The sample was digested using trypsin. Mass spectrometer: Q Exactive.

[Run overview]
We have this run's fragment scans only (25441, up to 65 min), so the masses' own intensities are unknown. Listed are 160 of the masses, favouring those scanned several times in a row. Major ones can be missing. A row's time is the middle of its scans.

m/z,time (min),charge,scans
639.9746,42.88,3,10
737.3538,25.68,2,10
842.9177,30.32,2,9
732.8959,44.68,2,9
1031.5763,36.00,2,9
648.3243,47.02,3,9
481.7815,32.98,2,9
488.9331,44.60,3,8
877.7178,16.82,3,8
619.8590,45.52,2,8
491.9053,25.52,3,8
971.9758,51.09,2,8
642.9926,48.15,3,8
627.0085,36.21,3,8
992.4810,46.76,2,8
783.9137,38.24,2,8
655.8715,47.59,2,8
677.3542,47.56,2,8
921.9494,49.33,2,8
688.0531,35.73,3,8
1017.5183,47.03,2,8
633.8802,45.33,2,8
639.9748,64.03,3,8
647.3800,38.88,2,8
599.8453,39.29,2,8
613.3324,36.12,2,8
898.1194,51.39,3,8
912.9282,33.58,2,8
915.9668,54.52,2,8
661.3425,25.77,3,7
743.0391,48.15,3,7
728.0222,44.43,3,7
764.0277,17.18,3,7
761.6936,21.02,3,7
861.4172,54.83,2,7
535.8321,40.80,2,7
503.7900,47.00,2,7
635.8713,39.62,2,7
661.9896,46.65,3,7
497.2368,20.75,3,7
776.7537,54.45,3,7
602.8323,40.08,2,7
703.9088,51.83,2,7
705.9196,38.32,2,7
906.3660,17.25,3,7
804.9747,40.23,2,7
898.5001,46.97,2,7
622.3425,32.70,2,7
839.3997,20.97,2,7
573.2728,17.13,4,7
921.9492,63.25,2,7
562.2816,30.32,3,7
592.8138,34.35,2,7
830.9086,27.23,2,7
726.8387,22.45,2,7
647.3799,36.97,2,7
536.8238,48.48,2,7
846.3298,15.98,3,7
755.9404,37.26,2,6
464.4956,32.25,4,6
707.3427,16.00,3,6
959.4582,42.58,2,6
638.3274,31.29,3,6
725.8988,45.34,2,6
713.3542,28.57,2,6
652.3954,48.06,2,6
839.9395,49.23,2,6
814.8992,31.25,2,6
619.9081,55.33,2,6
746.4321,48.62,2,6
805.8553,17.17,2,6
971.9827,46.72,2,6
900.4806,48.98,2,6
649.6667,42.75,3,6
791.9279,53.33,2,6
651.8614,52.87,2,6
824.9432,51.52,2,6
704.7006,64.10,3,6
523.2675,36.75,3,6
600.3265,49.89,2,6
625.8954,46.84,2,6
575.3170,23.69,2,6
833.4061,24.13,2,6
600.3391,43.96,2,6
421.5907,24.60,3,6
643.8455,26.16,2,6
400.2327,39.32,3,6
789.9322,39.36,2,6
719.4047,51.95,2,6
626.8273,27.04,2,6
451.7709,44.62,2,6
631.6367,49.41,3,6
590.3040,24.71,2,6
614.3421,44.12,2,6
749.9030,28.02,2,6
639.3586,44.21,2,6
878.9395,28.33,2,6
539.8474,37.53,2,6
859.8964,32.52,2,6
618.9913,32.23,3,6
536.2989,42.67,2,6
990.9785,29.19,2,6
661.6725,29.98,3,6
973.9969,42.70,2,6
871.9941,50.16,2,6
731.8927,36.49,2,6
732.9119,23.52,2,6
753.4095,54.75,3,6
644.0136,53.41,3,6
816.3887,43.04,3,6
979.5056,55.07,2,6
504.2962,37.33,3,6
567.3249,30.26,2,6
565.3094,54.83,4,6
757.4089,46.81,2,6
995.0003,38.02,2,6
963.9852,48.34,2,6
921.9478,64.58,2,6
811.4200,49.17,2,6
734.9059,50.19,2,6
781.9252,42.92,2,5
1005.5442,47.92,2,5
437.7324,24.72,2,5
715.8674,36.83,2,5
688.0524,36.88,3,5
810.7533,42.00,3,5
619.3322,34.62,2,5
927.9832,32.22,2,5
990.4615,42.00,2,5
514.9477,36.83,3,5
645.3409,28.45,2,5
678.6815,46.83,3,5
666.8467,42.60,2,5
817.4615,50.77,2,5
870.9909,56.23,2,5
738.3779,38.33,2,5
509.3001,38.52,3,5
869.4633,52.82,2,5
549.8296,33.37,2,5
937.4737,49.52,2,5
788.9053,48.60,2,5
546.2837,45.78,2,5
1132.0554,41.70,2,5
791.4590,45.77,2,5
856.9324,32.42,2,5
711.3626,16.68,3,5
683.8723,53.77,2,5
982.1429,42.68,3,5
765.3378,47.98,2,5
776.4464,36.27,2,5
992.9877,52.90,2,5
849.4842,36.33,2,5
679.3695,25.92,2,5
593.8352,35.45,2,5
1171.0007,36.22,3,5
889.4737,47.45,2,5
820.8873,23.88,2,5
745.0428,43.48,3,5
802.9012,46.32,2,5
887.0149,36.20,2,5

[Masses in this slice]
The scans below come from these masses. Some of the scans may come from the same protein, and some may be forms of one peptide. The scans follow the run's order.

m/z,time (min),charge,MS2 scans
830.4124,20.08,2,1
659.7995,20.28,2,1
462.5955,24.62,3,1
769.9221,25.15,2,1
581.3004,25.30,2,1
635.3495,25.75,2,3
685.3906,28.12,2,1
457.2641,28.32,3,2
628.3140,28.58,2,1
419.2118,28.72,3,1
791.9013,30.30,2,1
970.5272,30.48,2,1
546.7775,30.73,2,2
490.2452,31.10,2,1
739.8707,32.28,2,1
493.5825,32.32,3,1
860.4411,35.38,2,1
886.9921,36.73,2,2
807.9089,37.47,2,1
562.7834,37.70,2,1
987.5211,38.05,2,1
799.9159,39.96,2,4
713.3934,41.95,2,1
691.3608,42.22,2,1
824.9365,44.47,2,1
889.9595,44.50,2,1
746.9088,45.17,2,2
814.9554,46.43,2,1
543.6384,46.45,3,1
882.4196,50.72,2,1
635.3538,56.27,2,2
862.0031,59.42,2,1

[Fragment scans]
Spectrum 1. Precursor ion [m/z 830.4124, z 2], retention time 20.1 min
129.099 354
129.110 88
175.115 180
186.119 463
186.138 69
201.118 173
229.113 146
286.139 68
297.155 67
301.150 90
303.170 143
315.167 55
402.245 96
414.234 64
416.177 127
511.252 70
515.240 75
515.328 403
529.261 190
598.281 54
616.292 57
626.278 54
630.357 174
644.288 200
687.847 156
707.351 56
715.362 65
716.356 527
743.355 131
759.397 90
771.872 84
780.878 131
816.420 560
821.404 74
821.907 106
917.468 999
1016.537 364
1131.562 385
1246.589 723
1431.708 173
Identified fragments: nothing assigned
Sequence: not identified

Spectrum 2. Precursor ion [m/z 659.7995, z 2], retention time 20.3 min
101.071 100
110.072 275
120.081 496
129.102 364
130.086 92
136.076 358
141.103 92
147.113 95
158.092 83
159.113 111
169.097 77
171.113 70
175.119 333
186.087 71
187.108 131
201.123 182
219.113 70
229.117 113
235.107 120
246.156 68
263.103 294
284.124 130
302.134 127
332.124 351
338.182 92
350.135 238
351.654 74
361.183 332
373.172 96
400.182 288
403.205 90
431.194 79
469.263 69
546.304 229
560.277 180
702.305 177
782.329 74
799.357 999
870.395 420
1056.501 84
Identified fragments: 175.119: y1; 361.183: y3; 702.305: y6; 351.654: y6++; 799.357: y7; 400.182: y7++; 870.395: y8; 1056.501: y10; 263.103: b2; 350.135: b3; 158.092: y1-NH3; 782.329: y7-NH3; 332.124: b3-H2O; 431.194: b4-H2O; 235.107: a2; 141.103: AP-CO internal; 159.113: SV-CO internal; 169.097: AP internal; 171.113: VA internal; 187.108: SV internal; 284.124: DSV-H2O internal; 302.134: DSV internal; 373.172: DSVA internal; 120.081: immonium F
Sequence: FDSVAPPEDGER (very high, 99%)

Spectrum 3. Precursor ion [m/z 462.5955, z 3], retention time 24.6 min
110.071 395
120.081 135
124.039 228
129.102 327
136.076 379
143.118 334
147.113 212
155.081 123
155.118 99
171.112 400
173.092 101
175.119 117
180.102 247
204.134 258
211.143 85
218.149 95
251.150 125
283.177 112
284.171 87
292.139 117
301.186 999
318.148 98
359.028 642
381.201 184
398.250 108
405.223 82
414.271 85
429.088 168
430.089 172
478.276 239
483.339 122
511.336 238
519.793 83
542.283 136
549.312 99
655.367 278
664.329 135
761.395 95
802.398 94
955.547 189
Identified fragments: 147.113: y1; 204.134: y2; 301.186: y3; 414.271: y4; 955.547: y9; 478.276: y9++; 171.112: b2; 129.102: y1-H2O; 283.177: y3-H2O; 143.118: a2; 292.139: PGH internal; 318.148: GIM[Oxidation] internal; 405.223: PGHI internal; 542.283: PGHIH internal; 655.367: PGHIHL internal; 110.071: immonium H
Sequence: IGIM[Oxidation]PGHIHLPGK (very high, 99%)

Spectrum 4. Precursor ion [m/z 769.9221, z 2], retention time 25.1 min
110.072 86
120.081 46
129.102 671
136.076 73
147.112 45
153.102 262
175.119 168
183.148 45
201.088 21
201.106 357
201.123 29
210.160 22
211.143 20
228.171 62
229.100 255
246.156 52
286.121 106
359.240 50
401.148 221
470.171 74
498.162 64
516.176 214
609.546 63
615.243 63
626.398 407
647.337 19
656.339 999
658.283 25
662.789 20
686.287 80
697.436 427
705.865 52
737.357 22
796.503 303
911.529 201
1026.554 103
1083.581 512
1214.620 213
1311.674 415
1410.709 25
Identified fragments: 175.119: y1; 246.156: y2; 359.240: y3; 626.398: y6; 697.436: y7; 796.503: y8; 911.529: y9; 1026.554: y10; 1083.581: y11; 1214.620: y12; 1311.674: y13; 656.339: y13++; 228.171: b2; 210.160: b2-H2O; 211.143: b2-NH3; 201.106: PM-CO internal; 229.100: PM internal; 286.121: PMG internal; 401.148: PMGD internal; 516.176: PMGDD internal; 615.243: PMGDDV internal
Sequence: KVPMGDDVAPAVIAR (very high, 99%)

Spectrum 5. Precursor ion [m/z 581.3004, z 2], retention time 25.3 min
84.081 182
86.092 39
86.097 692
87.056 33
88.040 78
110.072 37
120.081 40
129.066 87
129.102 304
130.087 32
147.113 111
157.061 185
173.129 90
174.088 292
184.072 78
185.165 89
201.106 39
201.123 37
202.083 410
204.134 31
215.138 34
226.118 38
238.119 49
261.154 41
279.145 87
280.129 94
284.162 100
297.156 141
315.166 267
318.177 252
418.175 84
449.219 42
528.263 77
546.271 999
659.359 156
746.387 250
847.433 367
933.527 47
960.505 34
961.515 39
Identified fragments: 147.113: y1; 204.134: y2; 261.154: y3; 318.177: y4; 449.219: y5; 546.271: y6; 659.359: y7; 746.387: y8; 847.433: y9; 202.083: b2; 315.166: b3; 129.102: y1-H2O; 130.087: y1-NH3; 184.072: b2-H2O; 297.156: b3-H2O; 87.056: a1; 174.088: a2; 173.129: SL-CO internal; 201.123: SL internal; 215.138: LT internal; 84.081: immonium K-NH3; 86.097: immonium L/I
Sequence: NSLTSLPMGGGK (very high, 99%)

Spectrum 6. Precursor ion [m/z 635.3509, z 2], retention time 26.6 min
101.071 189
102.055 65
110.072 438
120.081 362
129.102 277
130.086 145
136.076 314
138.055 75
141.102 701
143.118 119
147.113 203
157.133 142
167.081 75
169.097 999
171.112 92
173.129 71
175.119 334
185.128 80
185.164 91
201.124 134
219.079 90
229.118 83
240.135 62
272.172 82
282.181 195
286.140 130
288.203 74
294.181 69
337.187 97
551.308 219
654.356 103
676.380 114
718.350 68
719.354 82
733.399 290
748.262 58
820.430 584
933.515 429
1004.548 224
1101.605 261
Identified fragments: 175.119: y1; 288.203: y2; 676.380: y5; 733.399: y6; 820.430: y7; 933.515: y8; 1004.548: y9; 1101.605: y10; 551.308: y10++; 169.097: b2; 337.187: b4; 141.102: a2; 157.133: AL-CO internal; 173.129: LS-CO internal; 185.128: AL internal; 201.124: LS internal; 240.135: APA internal; 282.181: PAL internal; 101.071: immonium Q; 136.076: immonium Y
Sequence: PAPALSGPQYLR (very high, 99%)

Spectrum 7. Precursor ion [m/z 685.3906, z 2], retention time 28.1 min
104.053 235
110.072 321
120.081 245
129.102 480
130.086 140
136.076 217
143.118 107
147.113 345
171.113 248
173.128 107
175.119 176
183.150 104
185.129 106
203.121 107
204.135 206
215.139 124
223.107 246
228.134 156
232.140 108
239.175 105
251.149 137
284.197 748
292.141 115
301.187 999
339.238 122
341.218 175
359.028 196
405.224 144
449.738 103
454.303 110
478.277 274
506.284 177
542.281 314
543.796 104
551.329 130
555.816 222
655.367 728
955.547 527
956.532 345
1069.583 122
Compared with scan 3, this peptide measures about 16.00 Da lighter. The peaks in common include scan 3's b2, y1, y2, y3, y9 and y9++.
Identified fragments: 147.113: y1; 204.135: y2; 301.187: y3; 551.329: y5; 955.547: y9; 478.277: y9++; 543.796: y10++; 171.113: b2; 284.197: b3; 129.102: y1-H2O; 130.086: y1-NH3; 143.118: a2; 251.149: HI internal; 292.141: PGH internal; 405.224: PGHI internal; 542.281: PGHIH internal; 655.367: PGHIHL internal; 104.053: immonium M; 110.072: immonium H
Sequence: IGIMPGHIHLPGK (very high, 99%)

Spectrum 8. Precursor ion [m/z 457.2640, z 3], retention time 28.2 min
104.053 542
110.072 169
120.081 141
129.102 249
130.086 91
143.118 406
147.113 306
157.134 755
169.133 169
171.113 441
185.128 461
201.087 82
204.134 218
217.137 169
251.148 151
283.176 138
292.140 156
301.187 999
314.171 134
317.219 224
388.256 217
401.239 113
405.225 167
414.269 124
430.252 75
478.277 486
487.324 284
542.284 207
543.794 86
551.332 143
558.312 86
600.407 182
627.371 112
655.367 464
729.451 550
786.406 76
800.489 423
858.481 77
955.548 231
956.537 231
The same neutral mass as scan 7, at another charge and at about the same time. The peaks in common include that scan's b2, y1, y2, y3, y5, y9, y9++ and y10++.
Identified fragments: 147.113: y1; 204.134: y2; 301.187: y3; 414.269: y4; 551.332: y5; 401.239: y7++; 955.548: y9; 478.277: y9++; 543.794: y10++; 171.113: b2; 129.102: y1-H2O; 130.086: y1-NH3; 283.176: y3-H2O; 143.118: a2; 251.148: HI internal; 292.140: PGH internal; 405.225: PGHI internal; 542.284: PGHIH internal; 655.367: PGHIHL internal; 104.053: immonium M; 110.072: immonium H
Sequence: IGIMPGHIHLPGK (very high, 99%)

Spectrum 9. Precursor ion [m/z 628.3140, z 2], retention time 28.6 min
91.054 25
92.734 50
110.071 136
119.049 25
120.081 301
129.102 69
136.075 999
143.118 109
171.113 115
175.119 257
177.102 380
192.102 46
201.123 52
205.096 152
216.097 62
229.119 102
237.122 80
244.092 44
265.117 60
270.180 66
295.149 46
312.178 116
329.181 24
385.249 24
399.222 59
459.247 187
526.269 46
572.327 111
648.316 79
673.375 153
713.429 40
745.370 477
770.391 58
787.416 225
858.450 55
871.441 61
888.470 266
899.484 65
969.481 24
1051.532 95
Identified fragments: 175.119: y1; 312.178: y2; 459.247: y3; 572.327: y4; 673.375: y5; 787.416: y6; 888.470: y7; 1051.532: y8; 526.269: y8++; 205.096: b2; 295.149: y2-NH3; 770.391: y6-NH3; 871.441: y7-NH3; 177.102: a2; 216.097: TN internal; 237.122: YT-CO internal; 265.117: YT internal; 329.181: NTI internal; 110.071: immonium H; 120.081: immonium F; 136.075: immonium Y
Sequence: GFYTNTIFHR (very high, 99%)
Likely also present: GLVELPPETSSK [z=2] - 171.113: b2; 270.180: b3; 399.222: b4; 648.316: y6; 745.370: y7; 858.450: y8

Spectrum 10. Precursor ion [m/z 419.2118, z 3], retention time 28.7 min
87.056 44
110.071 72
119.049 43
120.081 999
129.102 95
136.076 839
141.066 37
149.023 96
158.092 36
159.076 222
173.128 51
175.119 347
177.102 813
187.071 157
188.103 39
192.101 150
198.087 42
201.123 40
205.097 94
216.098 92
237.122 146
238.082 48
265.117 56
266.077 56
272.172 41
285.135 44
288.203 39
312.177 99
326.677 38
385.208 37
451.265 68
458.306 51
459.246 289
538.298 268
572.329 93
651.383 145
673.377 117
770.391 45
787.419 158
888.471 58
Same neutral mass as scan 9, at another charge and at about the same time. Recurring here: that scan's b2, y1, y2, y3, y4, y5, y6 and y7.
Identified fragments: 175.119: y1; 312.177: y2; 459.246: y3; 572.329: y4; 673.377: y5; 787.419: y6; 888.471: y7; 205.097: b2; 158.092: y1-NH3; 770.391: y6-NH3; 385.208: y6-H2O++; 177.102: a2; 188.103: TN-CO internal; 198.087: TN-H2O internal; 216.098: TN internal; 237.122: YT-CO internal; 265.117: YT internal; 285.135: FH internal; 87.056: immonium N; 110.071: immonium H; 120.081: immonium F; 136.076: immonium Y
Sequence: GFYTNTIFHR (very high, 99%)

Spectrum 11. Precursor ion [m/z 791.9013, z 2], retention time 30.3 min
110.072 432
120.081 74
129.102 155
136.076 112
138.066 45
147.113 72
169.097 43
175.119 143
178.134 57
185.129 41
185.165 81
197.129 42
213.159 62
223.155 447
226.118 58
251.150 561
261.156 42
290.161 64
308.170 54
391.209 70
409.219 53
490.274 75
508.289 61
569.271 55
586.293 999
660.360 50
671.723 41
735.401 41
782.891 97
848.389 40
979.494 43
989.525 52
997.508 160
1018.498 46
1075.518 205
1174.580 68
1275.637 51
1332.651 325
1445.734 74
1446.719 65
Identified fragments: 175.119: y1; 586.293: y5; 848.389: y7; 1018.498: y9; 1075.518: y10; 1174.580: y11; 1275.637: y12; 1332.651: y13; 1445.734: y14; 251.150: b2; 308.170: b3; 409.219: b4; 508.289: b5; 997.508: b10; 569.271: y5-NH3; 290.161: b3-H2O; 391.209: b4-H2O; 490.274: b5-H2O; 979.494: b10-H2O; 223.155: a2; 782.891: precursor-H2O++; 226.118: PQ internal; 110.072: immonium H; 120.081: immonium F
Sequence: HLGTVGGLFDPQGER (very high, 99%)

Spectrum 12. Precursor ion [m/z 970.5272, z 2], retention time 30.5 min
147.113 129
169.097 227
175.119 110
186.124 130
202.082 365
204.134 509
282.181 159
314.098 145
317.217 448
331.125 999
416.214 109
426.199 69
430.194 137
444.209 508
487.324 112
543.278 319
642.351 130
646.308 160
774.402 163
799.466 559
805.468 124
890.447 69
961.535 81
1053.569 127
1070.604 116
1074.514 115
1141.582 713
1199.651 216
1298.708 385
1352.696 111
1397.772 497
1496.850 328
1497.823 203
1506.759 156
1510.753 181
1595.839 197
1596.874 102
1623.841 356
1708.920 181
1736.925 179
Identified fragments: 147.113: y1; 204.134: y2; 317.217: y3; 487.324: y5; 799.466: y8; 1070.604: y10; 1199.651: y11; 1298.708: y12; 1397.772: y13; 1496.850: y14; 805.468: y15++; 202.082: b2; 331.125: b3; 444.209: b4; 543.278: b5; 642.351: b6; 1141.582: b10; 1352.696: b12; 1510.753: b14; 1623.841: b15; 1736.925: b16; 186.124: y2-H2O; 1053.569: y10-NH3; 314.098: b3-NH3; 426.199: b4-H2O; 416.214: a4; 1595.839: a15; 1708.920: a16; 961.535: precursor-H2O++
Sequence: SNEIVVVERDPNTGLLGK (very high, 99%)

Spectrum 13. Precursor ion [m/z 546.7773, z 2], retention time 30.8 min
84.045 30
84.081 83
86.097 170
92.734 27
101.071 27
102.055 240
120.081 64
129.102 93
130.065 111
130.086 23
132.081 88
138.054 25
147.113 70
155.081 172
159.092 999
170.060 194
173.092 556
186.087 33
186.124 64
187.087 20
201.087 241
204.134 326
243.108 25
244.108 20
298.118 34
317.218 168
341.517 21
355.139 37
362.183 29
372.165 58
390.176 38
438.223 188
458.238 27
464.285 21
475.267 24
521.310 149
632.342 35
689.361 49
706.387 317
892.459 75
Identified fragments: 147.113: y1; 204.134: y2; 317.218: y3; 464.285: y4; 521.310: y5; 706.387: y7; 892.459: y8; 201.087: b2; 129.102: y1-H2O; 130.086: y1-NH3; 186.124: y2-H2O; 632.342: y6-NH3; 689.361: y7-NH3; 438.223: y8-NH3++; 173.092: a2; 186.087: GQ internal; 243.108: GQG internal; 244.108: WG internal; 372.165: WGQ internal; 390.176: GQGF internal; 84.045: immonium E-H2O; 84.081: immonium K-NH3; 86.097: immonium L/I; 101.071: immonium Q; 102.055: immonium E; 120.081: immonium F; 159.092: immonium W
Sequence: AEWGQGFIGK (very high, 99%)

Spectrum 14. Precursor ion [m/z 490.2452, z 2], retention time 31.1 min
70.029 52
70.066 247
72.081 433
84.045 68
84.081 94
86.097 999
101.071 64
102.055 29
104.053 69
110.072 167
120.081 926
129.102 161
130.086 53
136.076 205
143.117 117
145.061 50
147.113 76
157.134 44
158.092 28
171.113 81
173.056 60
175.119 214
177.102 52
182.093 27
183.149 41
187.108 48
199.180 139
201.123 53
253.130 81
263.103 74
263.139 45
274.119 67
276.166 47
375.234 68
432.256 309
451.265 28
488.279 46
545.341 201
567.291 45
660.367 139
Identified fragments: 175.119: y1; 276.166: y2; 375.234: y3; 432.256: y4; 545.341: y5; 660.367: y6; 173.056: b2; 158.092: y1-NH3; 145.061: a2; 143.117: LG-CO internal; 171.113: LG internal; 201.123: VT internal; 263.103: FD internal; 72.081: immonium V; 86.097: immonium L/I; 120.081: immonium F
Sequence: N[Deamidated]GFDLGVTR (very high, 98%)

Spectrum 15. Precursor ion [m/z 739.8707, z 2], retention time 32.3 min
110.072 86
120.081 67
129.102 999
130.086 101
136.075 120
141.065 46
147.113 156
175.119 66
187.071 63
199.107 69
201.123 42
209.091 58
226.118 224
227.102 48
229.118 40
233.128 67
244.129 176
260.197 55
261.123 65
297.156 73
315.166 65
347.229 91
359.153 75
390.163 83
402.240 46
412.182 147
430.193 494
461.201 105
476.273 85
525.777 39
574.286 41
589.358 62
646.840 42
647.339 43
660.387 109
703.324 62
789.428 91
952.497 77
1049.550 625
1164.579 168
Identified fragments: 147.113: y1; 260.197: y2; 347.229: y3; 476.273: y4; 589.358: y5; 660.387: y6; 789.428: y7; 952.497: y8; 1049.550: y9; 1164.579: y10; 646.840: y11++; 187.071: b2; 315.166: b3; 430.193: b4; 129.102: y1-H2O; 130.086: y1-NH3; 574.286: y10-NH3++; 297.156: b3-H2O; 412.182: b4-H2O; 201.123: SL internal; 233.128: PY-CO internal; 244.129: DK internal; 261.123: PY internal; 359.153: DKD internal; 390.163: PYE internal; 461.201: PYEA internal; 136.075: immonium Y; 647.339: y11++ isotope
Sequence: ADKDPYEALESLK (very high, 99%)

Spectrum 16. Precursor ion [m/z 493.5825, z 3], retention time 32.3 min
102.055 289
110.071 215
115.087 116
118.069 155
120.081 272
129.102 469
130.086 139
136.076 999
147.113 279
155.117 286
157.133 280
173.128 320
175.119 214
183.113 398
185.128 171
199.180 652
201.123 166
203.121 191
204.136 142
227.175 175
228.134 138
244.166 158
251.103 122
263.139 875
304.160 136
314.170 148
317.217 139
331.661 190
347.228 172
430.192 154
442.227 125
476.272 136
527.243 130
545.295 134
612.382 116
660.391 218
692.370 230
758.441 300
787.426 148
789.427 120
The same neutral mass as scan 15, in a different charge state and at about the same time. Recurring here: scan 15's b4, y1, y3, y4, y6 and y7.
Identified fragments: 147.113: y1; 347.228: y3; 476.272: y4; 660.391: y6; 789.427: y7; 430.192: b4; 527.243: b5; 129.102: y1-H2O; 130.086: y1-NH3; 314.170: EAL internal; 102.055: immonium E; 136.076: immonium Y
Sequence: ADKDPYEALESLK (very high, 99%)

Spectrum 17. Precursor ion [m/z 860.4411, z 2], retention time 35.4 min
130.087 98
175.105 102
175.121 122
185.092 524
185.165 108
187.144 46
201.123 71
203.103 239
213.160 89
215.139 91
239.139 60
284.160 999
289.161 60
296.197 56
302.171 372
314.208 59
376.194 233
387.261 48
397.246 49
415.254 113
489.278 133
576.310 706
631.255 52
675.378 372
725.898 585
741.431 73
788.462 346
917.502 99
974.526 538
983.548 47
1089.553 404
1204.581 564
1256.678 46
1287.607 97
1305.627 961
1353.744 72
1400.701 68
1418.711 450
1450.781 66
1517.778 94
Identified fragments: nothing assigned
Sequence: unknown

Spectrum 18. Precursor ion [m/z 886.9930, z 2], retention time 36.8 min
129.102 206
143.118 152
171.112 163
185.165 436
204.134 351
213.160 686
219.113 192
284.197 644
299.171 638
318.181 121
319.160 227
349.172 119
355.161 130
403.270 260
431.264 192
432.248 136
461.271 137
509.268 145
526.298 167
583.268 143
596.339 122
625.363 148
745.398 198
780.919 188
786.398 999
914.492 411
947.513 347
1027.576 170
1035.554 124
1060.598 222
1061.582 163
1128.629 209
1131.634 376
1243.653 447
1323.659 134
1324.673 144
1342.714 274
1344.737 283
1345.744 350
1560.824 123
Identified fragments: 204.134: y2; 319.160: y3; 432.248: y4; 786.398: y7; 914.492: y8; 1027.576: y9; 1128.629: y10; 1243.653: y11; 1342.714: y12; 745.398: y13++; 1560.824: y14; 780.919: y14++; 213.160: b2; 284.197: b3; 431.264: b4; 129.102: y1-H2O; 185.165: a2; 403.270: a4; 219.113: AF internal; 318.181: AFV internal; 355.161: PEQ internal; 583.268: PEQID internal
Sequence: VLAFVDTIKPEQIDGK (very high, 99%)

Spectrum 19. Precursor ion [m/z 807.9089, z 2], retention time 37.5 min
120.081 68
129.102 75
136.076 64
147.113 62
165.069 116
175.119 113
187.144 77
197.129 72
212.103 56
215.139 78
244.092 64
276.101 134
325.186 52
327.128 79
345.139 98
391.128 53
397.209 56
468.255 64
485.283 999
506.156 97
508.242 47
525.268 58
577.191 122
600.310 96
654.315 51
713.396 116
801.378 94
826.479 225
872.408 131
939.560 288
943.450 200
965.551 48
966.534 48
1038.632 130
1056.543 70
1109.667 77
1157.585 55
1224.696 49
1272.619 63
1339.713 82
Identified fragments: 175.119: y1; 485.283: y4; 600.310: y5; 713.396: y6; 826.479: y7; 939.560: y8; 1038.632: y9; 1109.667: y10; 1224.696: y11; 1339.713: y12; 276.101: b2; 391.128: b3; 506.156: b4; 577.191: b5; 468.255: y4-NH3; 212.103: b2-CH4SO; 327.128: b3-CH4SO; 197.129: PV internal; 244.092: QD internal
Sequence: M[Oxidation]QDDAVIILDPVNR (very high, 99%)

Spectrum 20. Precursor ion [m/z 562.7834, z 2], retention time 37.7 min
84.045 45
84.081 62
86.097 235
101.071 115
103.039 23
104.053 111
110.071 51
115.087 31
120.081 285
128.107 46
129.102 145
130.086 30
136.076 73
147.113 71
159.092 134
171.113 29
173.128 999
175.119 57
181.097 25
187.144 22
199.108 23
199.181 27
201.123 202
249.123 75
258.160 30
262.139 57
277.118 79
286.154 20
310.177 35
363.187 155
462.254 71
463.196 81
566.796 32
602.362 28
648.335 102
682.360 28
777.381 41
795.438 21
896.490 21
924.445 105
Identified fragments: 147.113: y1; 262.139: y2; 363.187: y3; 462.254: y4; 648.335: y5; 777.381: y6; 924.445: y7; 201.123: b2; 129.102: y1-H2O; 130.086: y1-NH3; 173.128: a2; 249.123: FE-CO internal; 258.160: WV-CO internal; 277.118: FE internal; 286.154: WV internal; 463.196: FEW internal; 84.045: immonium E-H2O; 84.081: immonium K-NH3; 120.081: immonium F; 159.092: immonium W
Sequence: TVFEWVTDK (very high, 99%)

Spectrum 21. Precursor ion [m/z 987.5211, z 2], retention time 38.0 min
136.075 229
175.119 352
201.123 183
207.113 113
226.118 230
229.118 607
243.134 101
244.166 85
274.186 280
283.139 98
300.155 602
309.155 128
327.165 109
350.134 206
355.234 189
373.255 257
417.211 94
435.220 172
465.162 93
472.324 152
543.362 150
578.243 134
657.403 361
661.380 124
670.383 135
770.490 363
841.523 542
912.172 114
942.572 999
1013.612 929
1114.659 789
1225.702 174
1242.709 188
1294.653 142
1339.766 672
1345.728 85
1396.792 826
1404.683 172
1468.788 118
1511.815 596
Identified fragments: 175.119: y1; 274.186: y2; 373.255: y3; 472.324: y4; 543.362: y5; 657.403: y6; 770.490: y7; 841.523: y8; 942.572: y9; 1013.612: y10; 1114.659: y11; 1242.709: y12; 1339.766: y13; 670.383: y13++; 1396.792: y14; 1511.815: y15; 229.118: b2; 300.155: b3; 578.243: b5; 661.380: y13-H2O++; 201.123: a2; 226.118: PQ internal; 283.139: GPQ internal; 309.155: PQT-H2O internal; 327.165: PQT internal; 350.134: DAY internal; 465.162: DAYD internal; 136.075: immonium Y
Sequence: IDAYDGPQTATALNAVVVR (very high, 99%)

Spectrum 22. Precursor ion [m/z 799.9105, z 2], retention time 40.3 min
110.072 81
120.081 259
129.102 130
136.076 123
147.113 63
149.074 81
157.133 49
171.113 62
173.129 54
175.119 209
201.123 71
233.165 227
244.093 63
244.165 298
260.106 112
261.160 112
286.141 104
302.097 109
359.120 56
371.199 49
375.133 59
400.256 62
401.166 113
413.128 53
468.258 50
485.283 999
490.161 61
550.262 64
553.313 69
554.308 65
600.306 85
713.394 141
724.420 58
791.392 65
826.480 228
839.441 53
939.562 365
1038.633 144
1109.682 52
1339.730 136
Compared with scan 19, the neutral mass is about 16.00 Da lighter. Recurring here: scan 19's y1, y4, y5, y6, y7, y8, y9 and y12. Moved by the same mass: scan 19's b2 to 260.106, b3 to 375.133, b4 to 490.161.
Identified fragments: 175.119: y1; 485.283: y4; 600.306: y5; 713.394: y6; 826.480: y7; 939.562: y8; 1038.633: y9; 1339.730: y12; 260.106: b2; 375.133: b3; 490.161: b4; 468.258: y4-NH3; 791.392: precursor-NH3++; 171.113: AV internal; 244.093: QD internal; 286.141: DAV internal; 302.097: DDA internal; 359.120: QDD internal; 401.166: DDAV internal
Sequence: MQDDAVIILDPVNR (very high, 99%)

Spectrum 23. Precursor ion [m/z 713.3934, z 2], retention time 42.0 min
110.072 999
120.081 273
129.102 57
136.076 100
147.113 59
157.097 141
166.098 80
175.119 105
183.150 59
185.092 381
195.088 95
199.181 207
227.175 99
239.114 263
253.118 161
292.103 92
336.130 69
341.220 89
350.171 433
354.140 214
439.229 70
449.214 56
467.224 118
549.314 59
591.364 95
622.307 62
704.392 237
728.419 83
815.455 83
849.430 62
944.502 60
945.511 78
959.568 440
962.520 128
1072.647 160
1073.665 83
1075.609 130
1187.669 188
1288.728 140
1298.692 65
Identified fragments: 175.119: y1; 549.314: y5; 959.568: y9; 1072.647: y10; 1187.669: y11; 1288.728: y12; 239.114: b2; 354.140: b3; 467.224: b4; 336.130: b3-H2O; 449.214: b4-H2O; 439.229: a4; 704.392: precursor-H2O++; 110.072: immonium H; 120.081: immonium F
Sequence: HTDLPISIGFGIR (very high, 99%)

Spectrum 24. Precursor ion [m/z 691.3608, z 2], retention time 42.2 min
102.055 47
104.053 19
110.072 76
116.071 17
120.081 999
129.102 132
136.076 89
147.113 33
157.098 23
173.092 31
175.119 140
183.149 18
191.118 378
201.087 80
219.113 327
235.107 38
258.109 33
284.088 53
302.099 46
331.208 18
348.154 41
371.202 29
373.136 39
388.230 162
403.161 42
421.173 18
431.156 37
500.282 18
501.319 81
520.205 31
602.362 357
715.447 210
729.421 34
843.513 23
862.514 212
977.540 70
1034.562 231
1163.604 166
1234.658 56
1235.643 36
Identified fragments: 175.119: y1; 331.208: y3; 388.230: y4; 501.319: y5; 602.362: y6; 715.447: y7; 862.514: y8; 977.540: y9; 1034.562: y10; 1163.604: y11; 219.113: b2; 348.154: b3; 520.205: b5; 371.202: y4-NH3; 191.118: a2; 129.102: GV-CO internal; 157.098: GV internal; 173.092: AE-CO internal; 201.087: AE internal; 258.109: AEG internal; 284.088: EGD-H2O internal; 302.099: EGD internal; 373.136: AEGD internal; 102.055: immonium E; 120.081: immonium F
Sequence: FAEGDFITLGGVR (very high, 99%)

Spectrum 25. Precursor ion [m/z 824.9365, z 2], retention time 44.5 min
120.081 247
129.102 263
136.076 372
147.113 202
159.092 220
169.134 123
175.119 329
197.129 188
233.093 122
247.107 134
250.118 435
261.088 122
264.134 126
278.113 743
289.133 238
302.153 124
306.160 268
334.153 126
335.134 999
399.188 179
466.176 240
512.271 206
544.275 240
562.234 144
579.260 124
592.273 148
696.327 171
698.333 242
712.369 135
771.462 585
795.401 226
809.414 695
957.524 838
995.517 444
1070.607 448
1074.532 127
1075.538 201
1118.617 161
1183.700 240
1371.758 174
Identified fragments: 147.113: y1; 771.462: y7; 957.524: y9; 1070.607: y10; 1183.700: y11; 1371.758: y13; 278.113: b2; 335.134: b3; 466.176: b4; 579.260: b5; 129.102: y1-H2O; 261.088: b2-NH3; 562.234: b5-NH3; 250.118: a2; 302.153: GML internal; 399.188: EPTA internal; 512.271: PTAEL internal; 136.076: immonium Y
Sequence: NYGMLIGEPTAELIK (very high, 99%)

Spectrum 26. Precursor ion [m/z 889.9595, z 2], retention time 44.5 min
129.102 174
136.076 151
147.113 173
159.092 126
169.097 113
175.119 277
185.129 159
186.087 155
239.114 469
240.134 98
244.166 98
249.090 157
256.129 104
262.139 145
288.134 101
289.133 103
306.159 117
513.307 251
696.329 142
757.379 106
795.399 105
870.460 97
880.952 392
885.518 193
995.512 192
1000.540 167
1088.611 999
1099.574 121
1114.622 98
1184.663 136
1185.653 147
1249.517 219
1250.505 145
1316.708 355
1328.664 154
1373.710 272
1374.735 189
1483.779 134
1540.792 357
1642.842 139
Identified fragments: 175.119: y1; 885.518: y9; 1000.540: y10; 1184.663: y12; 1483.779: y15; 1540.792: y16; 239.114: b2; 880.952: precursor-H2O++; 256.129: TGP internal
Sequence: HTGPSDALDAEVAAVIGR (high, 90%)

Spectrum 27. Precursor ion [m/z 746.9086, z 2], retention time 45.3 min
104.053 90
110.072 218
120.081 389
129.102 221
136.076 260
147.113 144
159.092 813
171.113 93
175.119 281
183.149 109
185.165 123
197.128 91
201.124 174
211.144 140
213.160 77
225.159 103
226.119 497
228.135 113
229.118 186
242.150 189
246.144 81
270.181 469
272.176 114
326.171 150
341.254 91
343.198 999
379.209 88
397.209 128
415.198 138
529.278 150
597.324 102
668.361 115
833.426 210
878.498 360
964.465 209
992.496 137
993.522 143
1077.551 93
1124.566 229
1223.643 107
Identified fragments: 147.113: y1; 397.209: y3; 597.324: y5; 668.361: y6; 878.498: y8; 993.522: y9; 1124.566: y10; 1223.643: y11; 270.181: b3; 129.102: a2; 326.171: DPI internal; 104.053: immonium M; 136.076: immonium Y
Sequence: VGIVMDPIASISYK (very high, 99%)

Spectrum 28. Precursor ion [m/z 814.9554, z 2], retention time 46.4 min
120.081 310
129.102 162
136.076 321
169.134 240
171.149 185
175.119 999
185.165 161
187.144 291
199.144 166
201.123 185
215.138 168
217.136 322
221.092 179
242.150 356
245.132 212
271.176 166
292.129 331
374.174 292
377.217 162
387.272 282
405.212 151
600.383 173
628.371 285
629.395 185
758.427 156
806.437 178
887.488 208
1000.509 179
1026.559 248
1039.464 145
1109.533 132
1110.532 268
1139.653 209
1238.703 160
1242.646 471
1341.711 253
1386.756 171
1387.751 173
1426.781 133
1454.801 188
Identified fragments: 175.119: y1; 387.272: y3; 629.395: y5; 758.427: y6; 887.488: y7; 628.371: y10++; 245.132: b2; 374.174: b3; 1000.509: b8; 1242.646: b10; 1341.711: b11; 1454.801: b12; 271.176: y2-NH3; 1026.559: y8-NH3; 1139.653: y9-NH3; 1238.703: y10-NH3; 217.136: a2; 806.437: precursor-NH3++
Sequence: LMEVIREELEVIR (very high, 99%)

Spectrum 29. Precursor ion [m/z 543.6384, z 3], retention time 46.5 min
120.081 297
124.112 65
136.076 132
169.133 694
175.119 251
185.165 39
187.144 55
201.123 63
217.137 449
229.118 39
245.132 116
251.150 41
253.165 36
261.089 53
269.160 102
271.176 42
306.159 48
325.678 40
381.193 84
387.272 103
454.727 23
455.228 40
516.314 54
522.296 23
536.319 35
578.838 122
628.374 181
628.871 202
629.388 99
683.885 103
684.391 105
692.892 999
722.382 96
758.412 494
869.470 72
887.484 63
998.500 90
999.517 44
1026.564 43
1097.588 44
Same neutral mass as scan 28, at another charge and at about the same time. Shared peaks include scan 28's b2, y1, y3, y7 and y10++.
Identified fragments: 175.119: y1; 387.272: y3; 516.314: y4; 887.484: y7; 522.296: y8++; 578.838: y9++; 628.374: y10++; 692.892: y11++; 758.412: y12++; 245.132: b2; 271.176: y2-NH3; 869.470: y7-H2O; 1026.564: y8-NH3; 683.885: y11-H2O++; 455.228: b4-H2O; 217.137: a2; 201.123: EV-CO internal; 229.118: EV internal; 261.089: ME internal; 628.871: y10++ isotope; 684.391: y11-H2O++ isotope
Sequence: LMEVIREELEVIR (very high, 99%)

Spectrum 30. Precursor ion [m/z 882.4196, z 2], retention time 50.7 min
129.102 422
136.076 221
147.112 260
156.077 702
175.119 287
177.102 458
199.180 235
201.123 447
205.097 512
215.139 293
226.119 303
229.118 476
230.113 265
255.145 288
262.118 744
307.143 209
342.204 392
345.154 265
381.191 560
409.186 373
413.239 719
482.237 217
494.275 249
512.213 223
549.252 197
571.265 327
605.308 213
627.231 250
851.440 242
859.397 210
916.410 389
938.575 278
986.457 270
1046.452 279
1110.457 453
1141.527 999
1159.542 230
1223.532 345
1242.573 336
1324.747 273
Identified fragments: 156.077: y1; 255.145: y2; 859.397: y8; 916.410: y9; 1141.527: y11; 571.265: y11++; 1242.573: y12; 205.097: b2; 262.118: b3; 409.186: b4; 605.308: b6-H2O; 177.102: a2; 381.191: a4; 512.213: PQGGGD internal
Sequence: GFGFITPQGGGDDLFVH (very high, 99%)

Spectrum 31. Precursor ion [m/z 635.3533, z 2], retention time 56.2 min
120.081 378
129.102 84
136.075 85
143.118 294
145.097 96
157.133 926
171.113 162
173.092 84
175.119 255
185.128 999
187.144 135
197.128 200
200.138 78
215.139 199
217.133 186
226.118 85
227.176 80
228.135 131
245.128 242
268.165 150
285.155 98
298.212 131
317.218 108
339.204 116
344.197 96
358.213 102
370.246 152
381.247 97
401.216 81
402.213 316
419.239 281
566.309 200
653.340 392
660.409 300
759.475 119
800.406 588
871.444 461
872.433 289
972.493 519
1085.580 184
Identified fragments: 175.119: y1; 419.239: y3; 566.309: y4; 653.340: y5; 800.406: y6; 871.444: y7; 972.493: y8; 1085.580: y9; 185.128: b2; 298.212: b3; 402.213: y3-NH3; 381.247: b4-H2O; 157.133: a2; 145.097: TA-CO internal; 173.092: TA internal; 187.144: LT-CO internal; 197.128: LT-H2O internal; 215.139: LT internal; 217.133: FP-CO internal; 227.176: LL internal; 245.128: FP internal; 120.081: immonium F
Sequence: ALLTAFSFPFR (very high, 99%)

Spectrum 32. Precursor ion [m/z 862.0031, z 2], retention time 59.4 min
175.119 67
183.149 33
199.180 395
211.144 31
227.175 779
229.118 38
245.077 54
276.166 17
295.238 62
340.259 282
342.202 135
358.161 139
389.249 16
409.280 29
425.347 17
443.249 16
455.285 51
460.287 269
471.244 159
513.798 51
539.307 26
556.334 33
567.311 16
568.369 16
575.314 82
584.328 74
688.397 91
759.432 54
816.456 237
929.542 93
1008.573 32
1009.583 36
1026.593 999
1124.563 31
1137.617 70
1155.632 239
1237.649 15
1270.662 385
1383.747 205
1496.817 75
Identified fragments: 175.119: y1; 276.166: y2; 389.249: y3; 460.287: y4; 575.314: y5; 688.397: y6; 759.432: y7; 816.456: y8; 929.542: y9; 1026.593: y10; 513.798: y10++; 1155.632: y11; 1270.662: y12; 1383.747: y13; 1496.817: y14; 227.175: b2; 340.259: b3; 568.369: b5; 1008.573: y10-H2O; 1137.617: y11-H2O; 199.180: a2; 183.149: PL-CO internal; 211.144: PL internal; 229.118: LD internal; 245.077: DE internal; 342.202: LLD internal; 358.161: LDE internal; 455.285: LLLD internal; 471.244: LLDE internal; 567.311: PLGALD internal; 1009.583: y10-H2O isotope
Sequence: LLLLDEPLGALDALTR (very high, 99%)

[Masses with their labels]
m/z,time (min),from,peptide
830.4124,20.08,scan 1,unlabelled
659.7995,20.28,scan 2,FDSVAPPEDGER
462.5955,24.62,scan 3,IGIM[Oxidation]PGHIHLPGK
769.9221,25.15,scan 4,KVPMGDDVAPAVIAR
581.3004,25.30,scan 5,NSLTSLPMGGGK
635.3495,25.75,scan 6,PAPALSGPQYLR
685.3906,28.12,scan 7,IGIMPGHIHLPGK
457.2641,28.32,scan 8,IGIMPGHIHLPGK
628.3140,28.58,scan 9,GFYTNTIFHR
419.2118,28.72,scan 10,GFYTNTIFHR
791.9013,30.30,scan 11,HLGTVGGLFDPQGER
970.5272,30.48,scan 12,SNEIVVVERDPNTGLLGK
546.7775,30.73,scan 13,AEWGQGFIGK
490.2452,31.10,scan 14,N[Deamidated]GFDLGVTR
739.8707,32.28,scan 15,ADKDPYEALESLK
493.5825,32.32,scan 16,ADKDPYEALESLK
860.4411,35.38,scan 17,unlabelled
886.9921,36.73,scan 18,VLAFVDTIKPEQIDGK
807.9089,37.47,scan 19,M[Oxidation]QDDAVIILDPVNR
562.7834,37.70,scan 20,TVFEWVTDK
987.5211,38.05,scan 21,IDAYDGPQTATALNAVVVR
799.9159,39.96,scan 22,MQDDAVIILDPVNR
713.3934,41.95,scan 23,HTDLPISIGFGIR
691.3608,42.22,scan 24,FAEGDFITLGGVR
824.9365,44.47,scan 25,NYGMLIGEPTAELIK
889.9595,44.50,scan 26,HTGPSDALDAEVAAVIGR
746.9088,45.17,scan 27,VGIVMDPIASISYK
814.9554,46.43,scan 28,LMEVIREELEVIR
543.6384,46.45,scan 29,LMEVIREELEVIR
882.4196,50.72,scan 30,GFGFITPQGGGDDLFVH
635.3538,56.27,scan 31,ALLTAFSFPFR
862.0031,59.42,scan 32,LLLLDEPLGALDALTR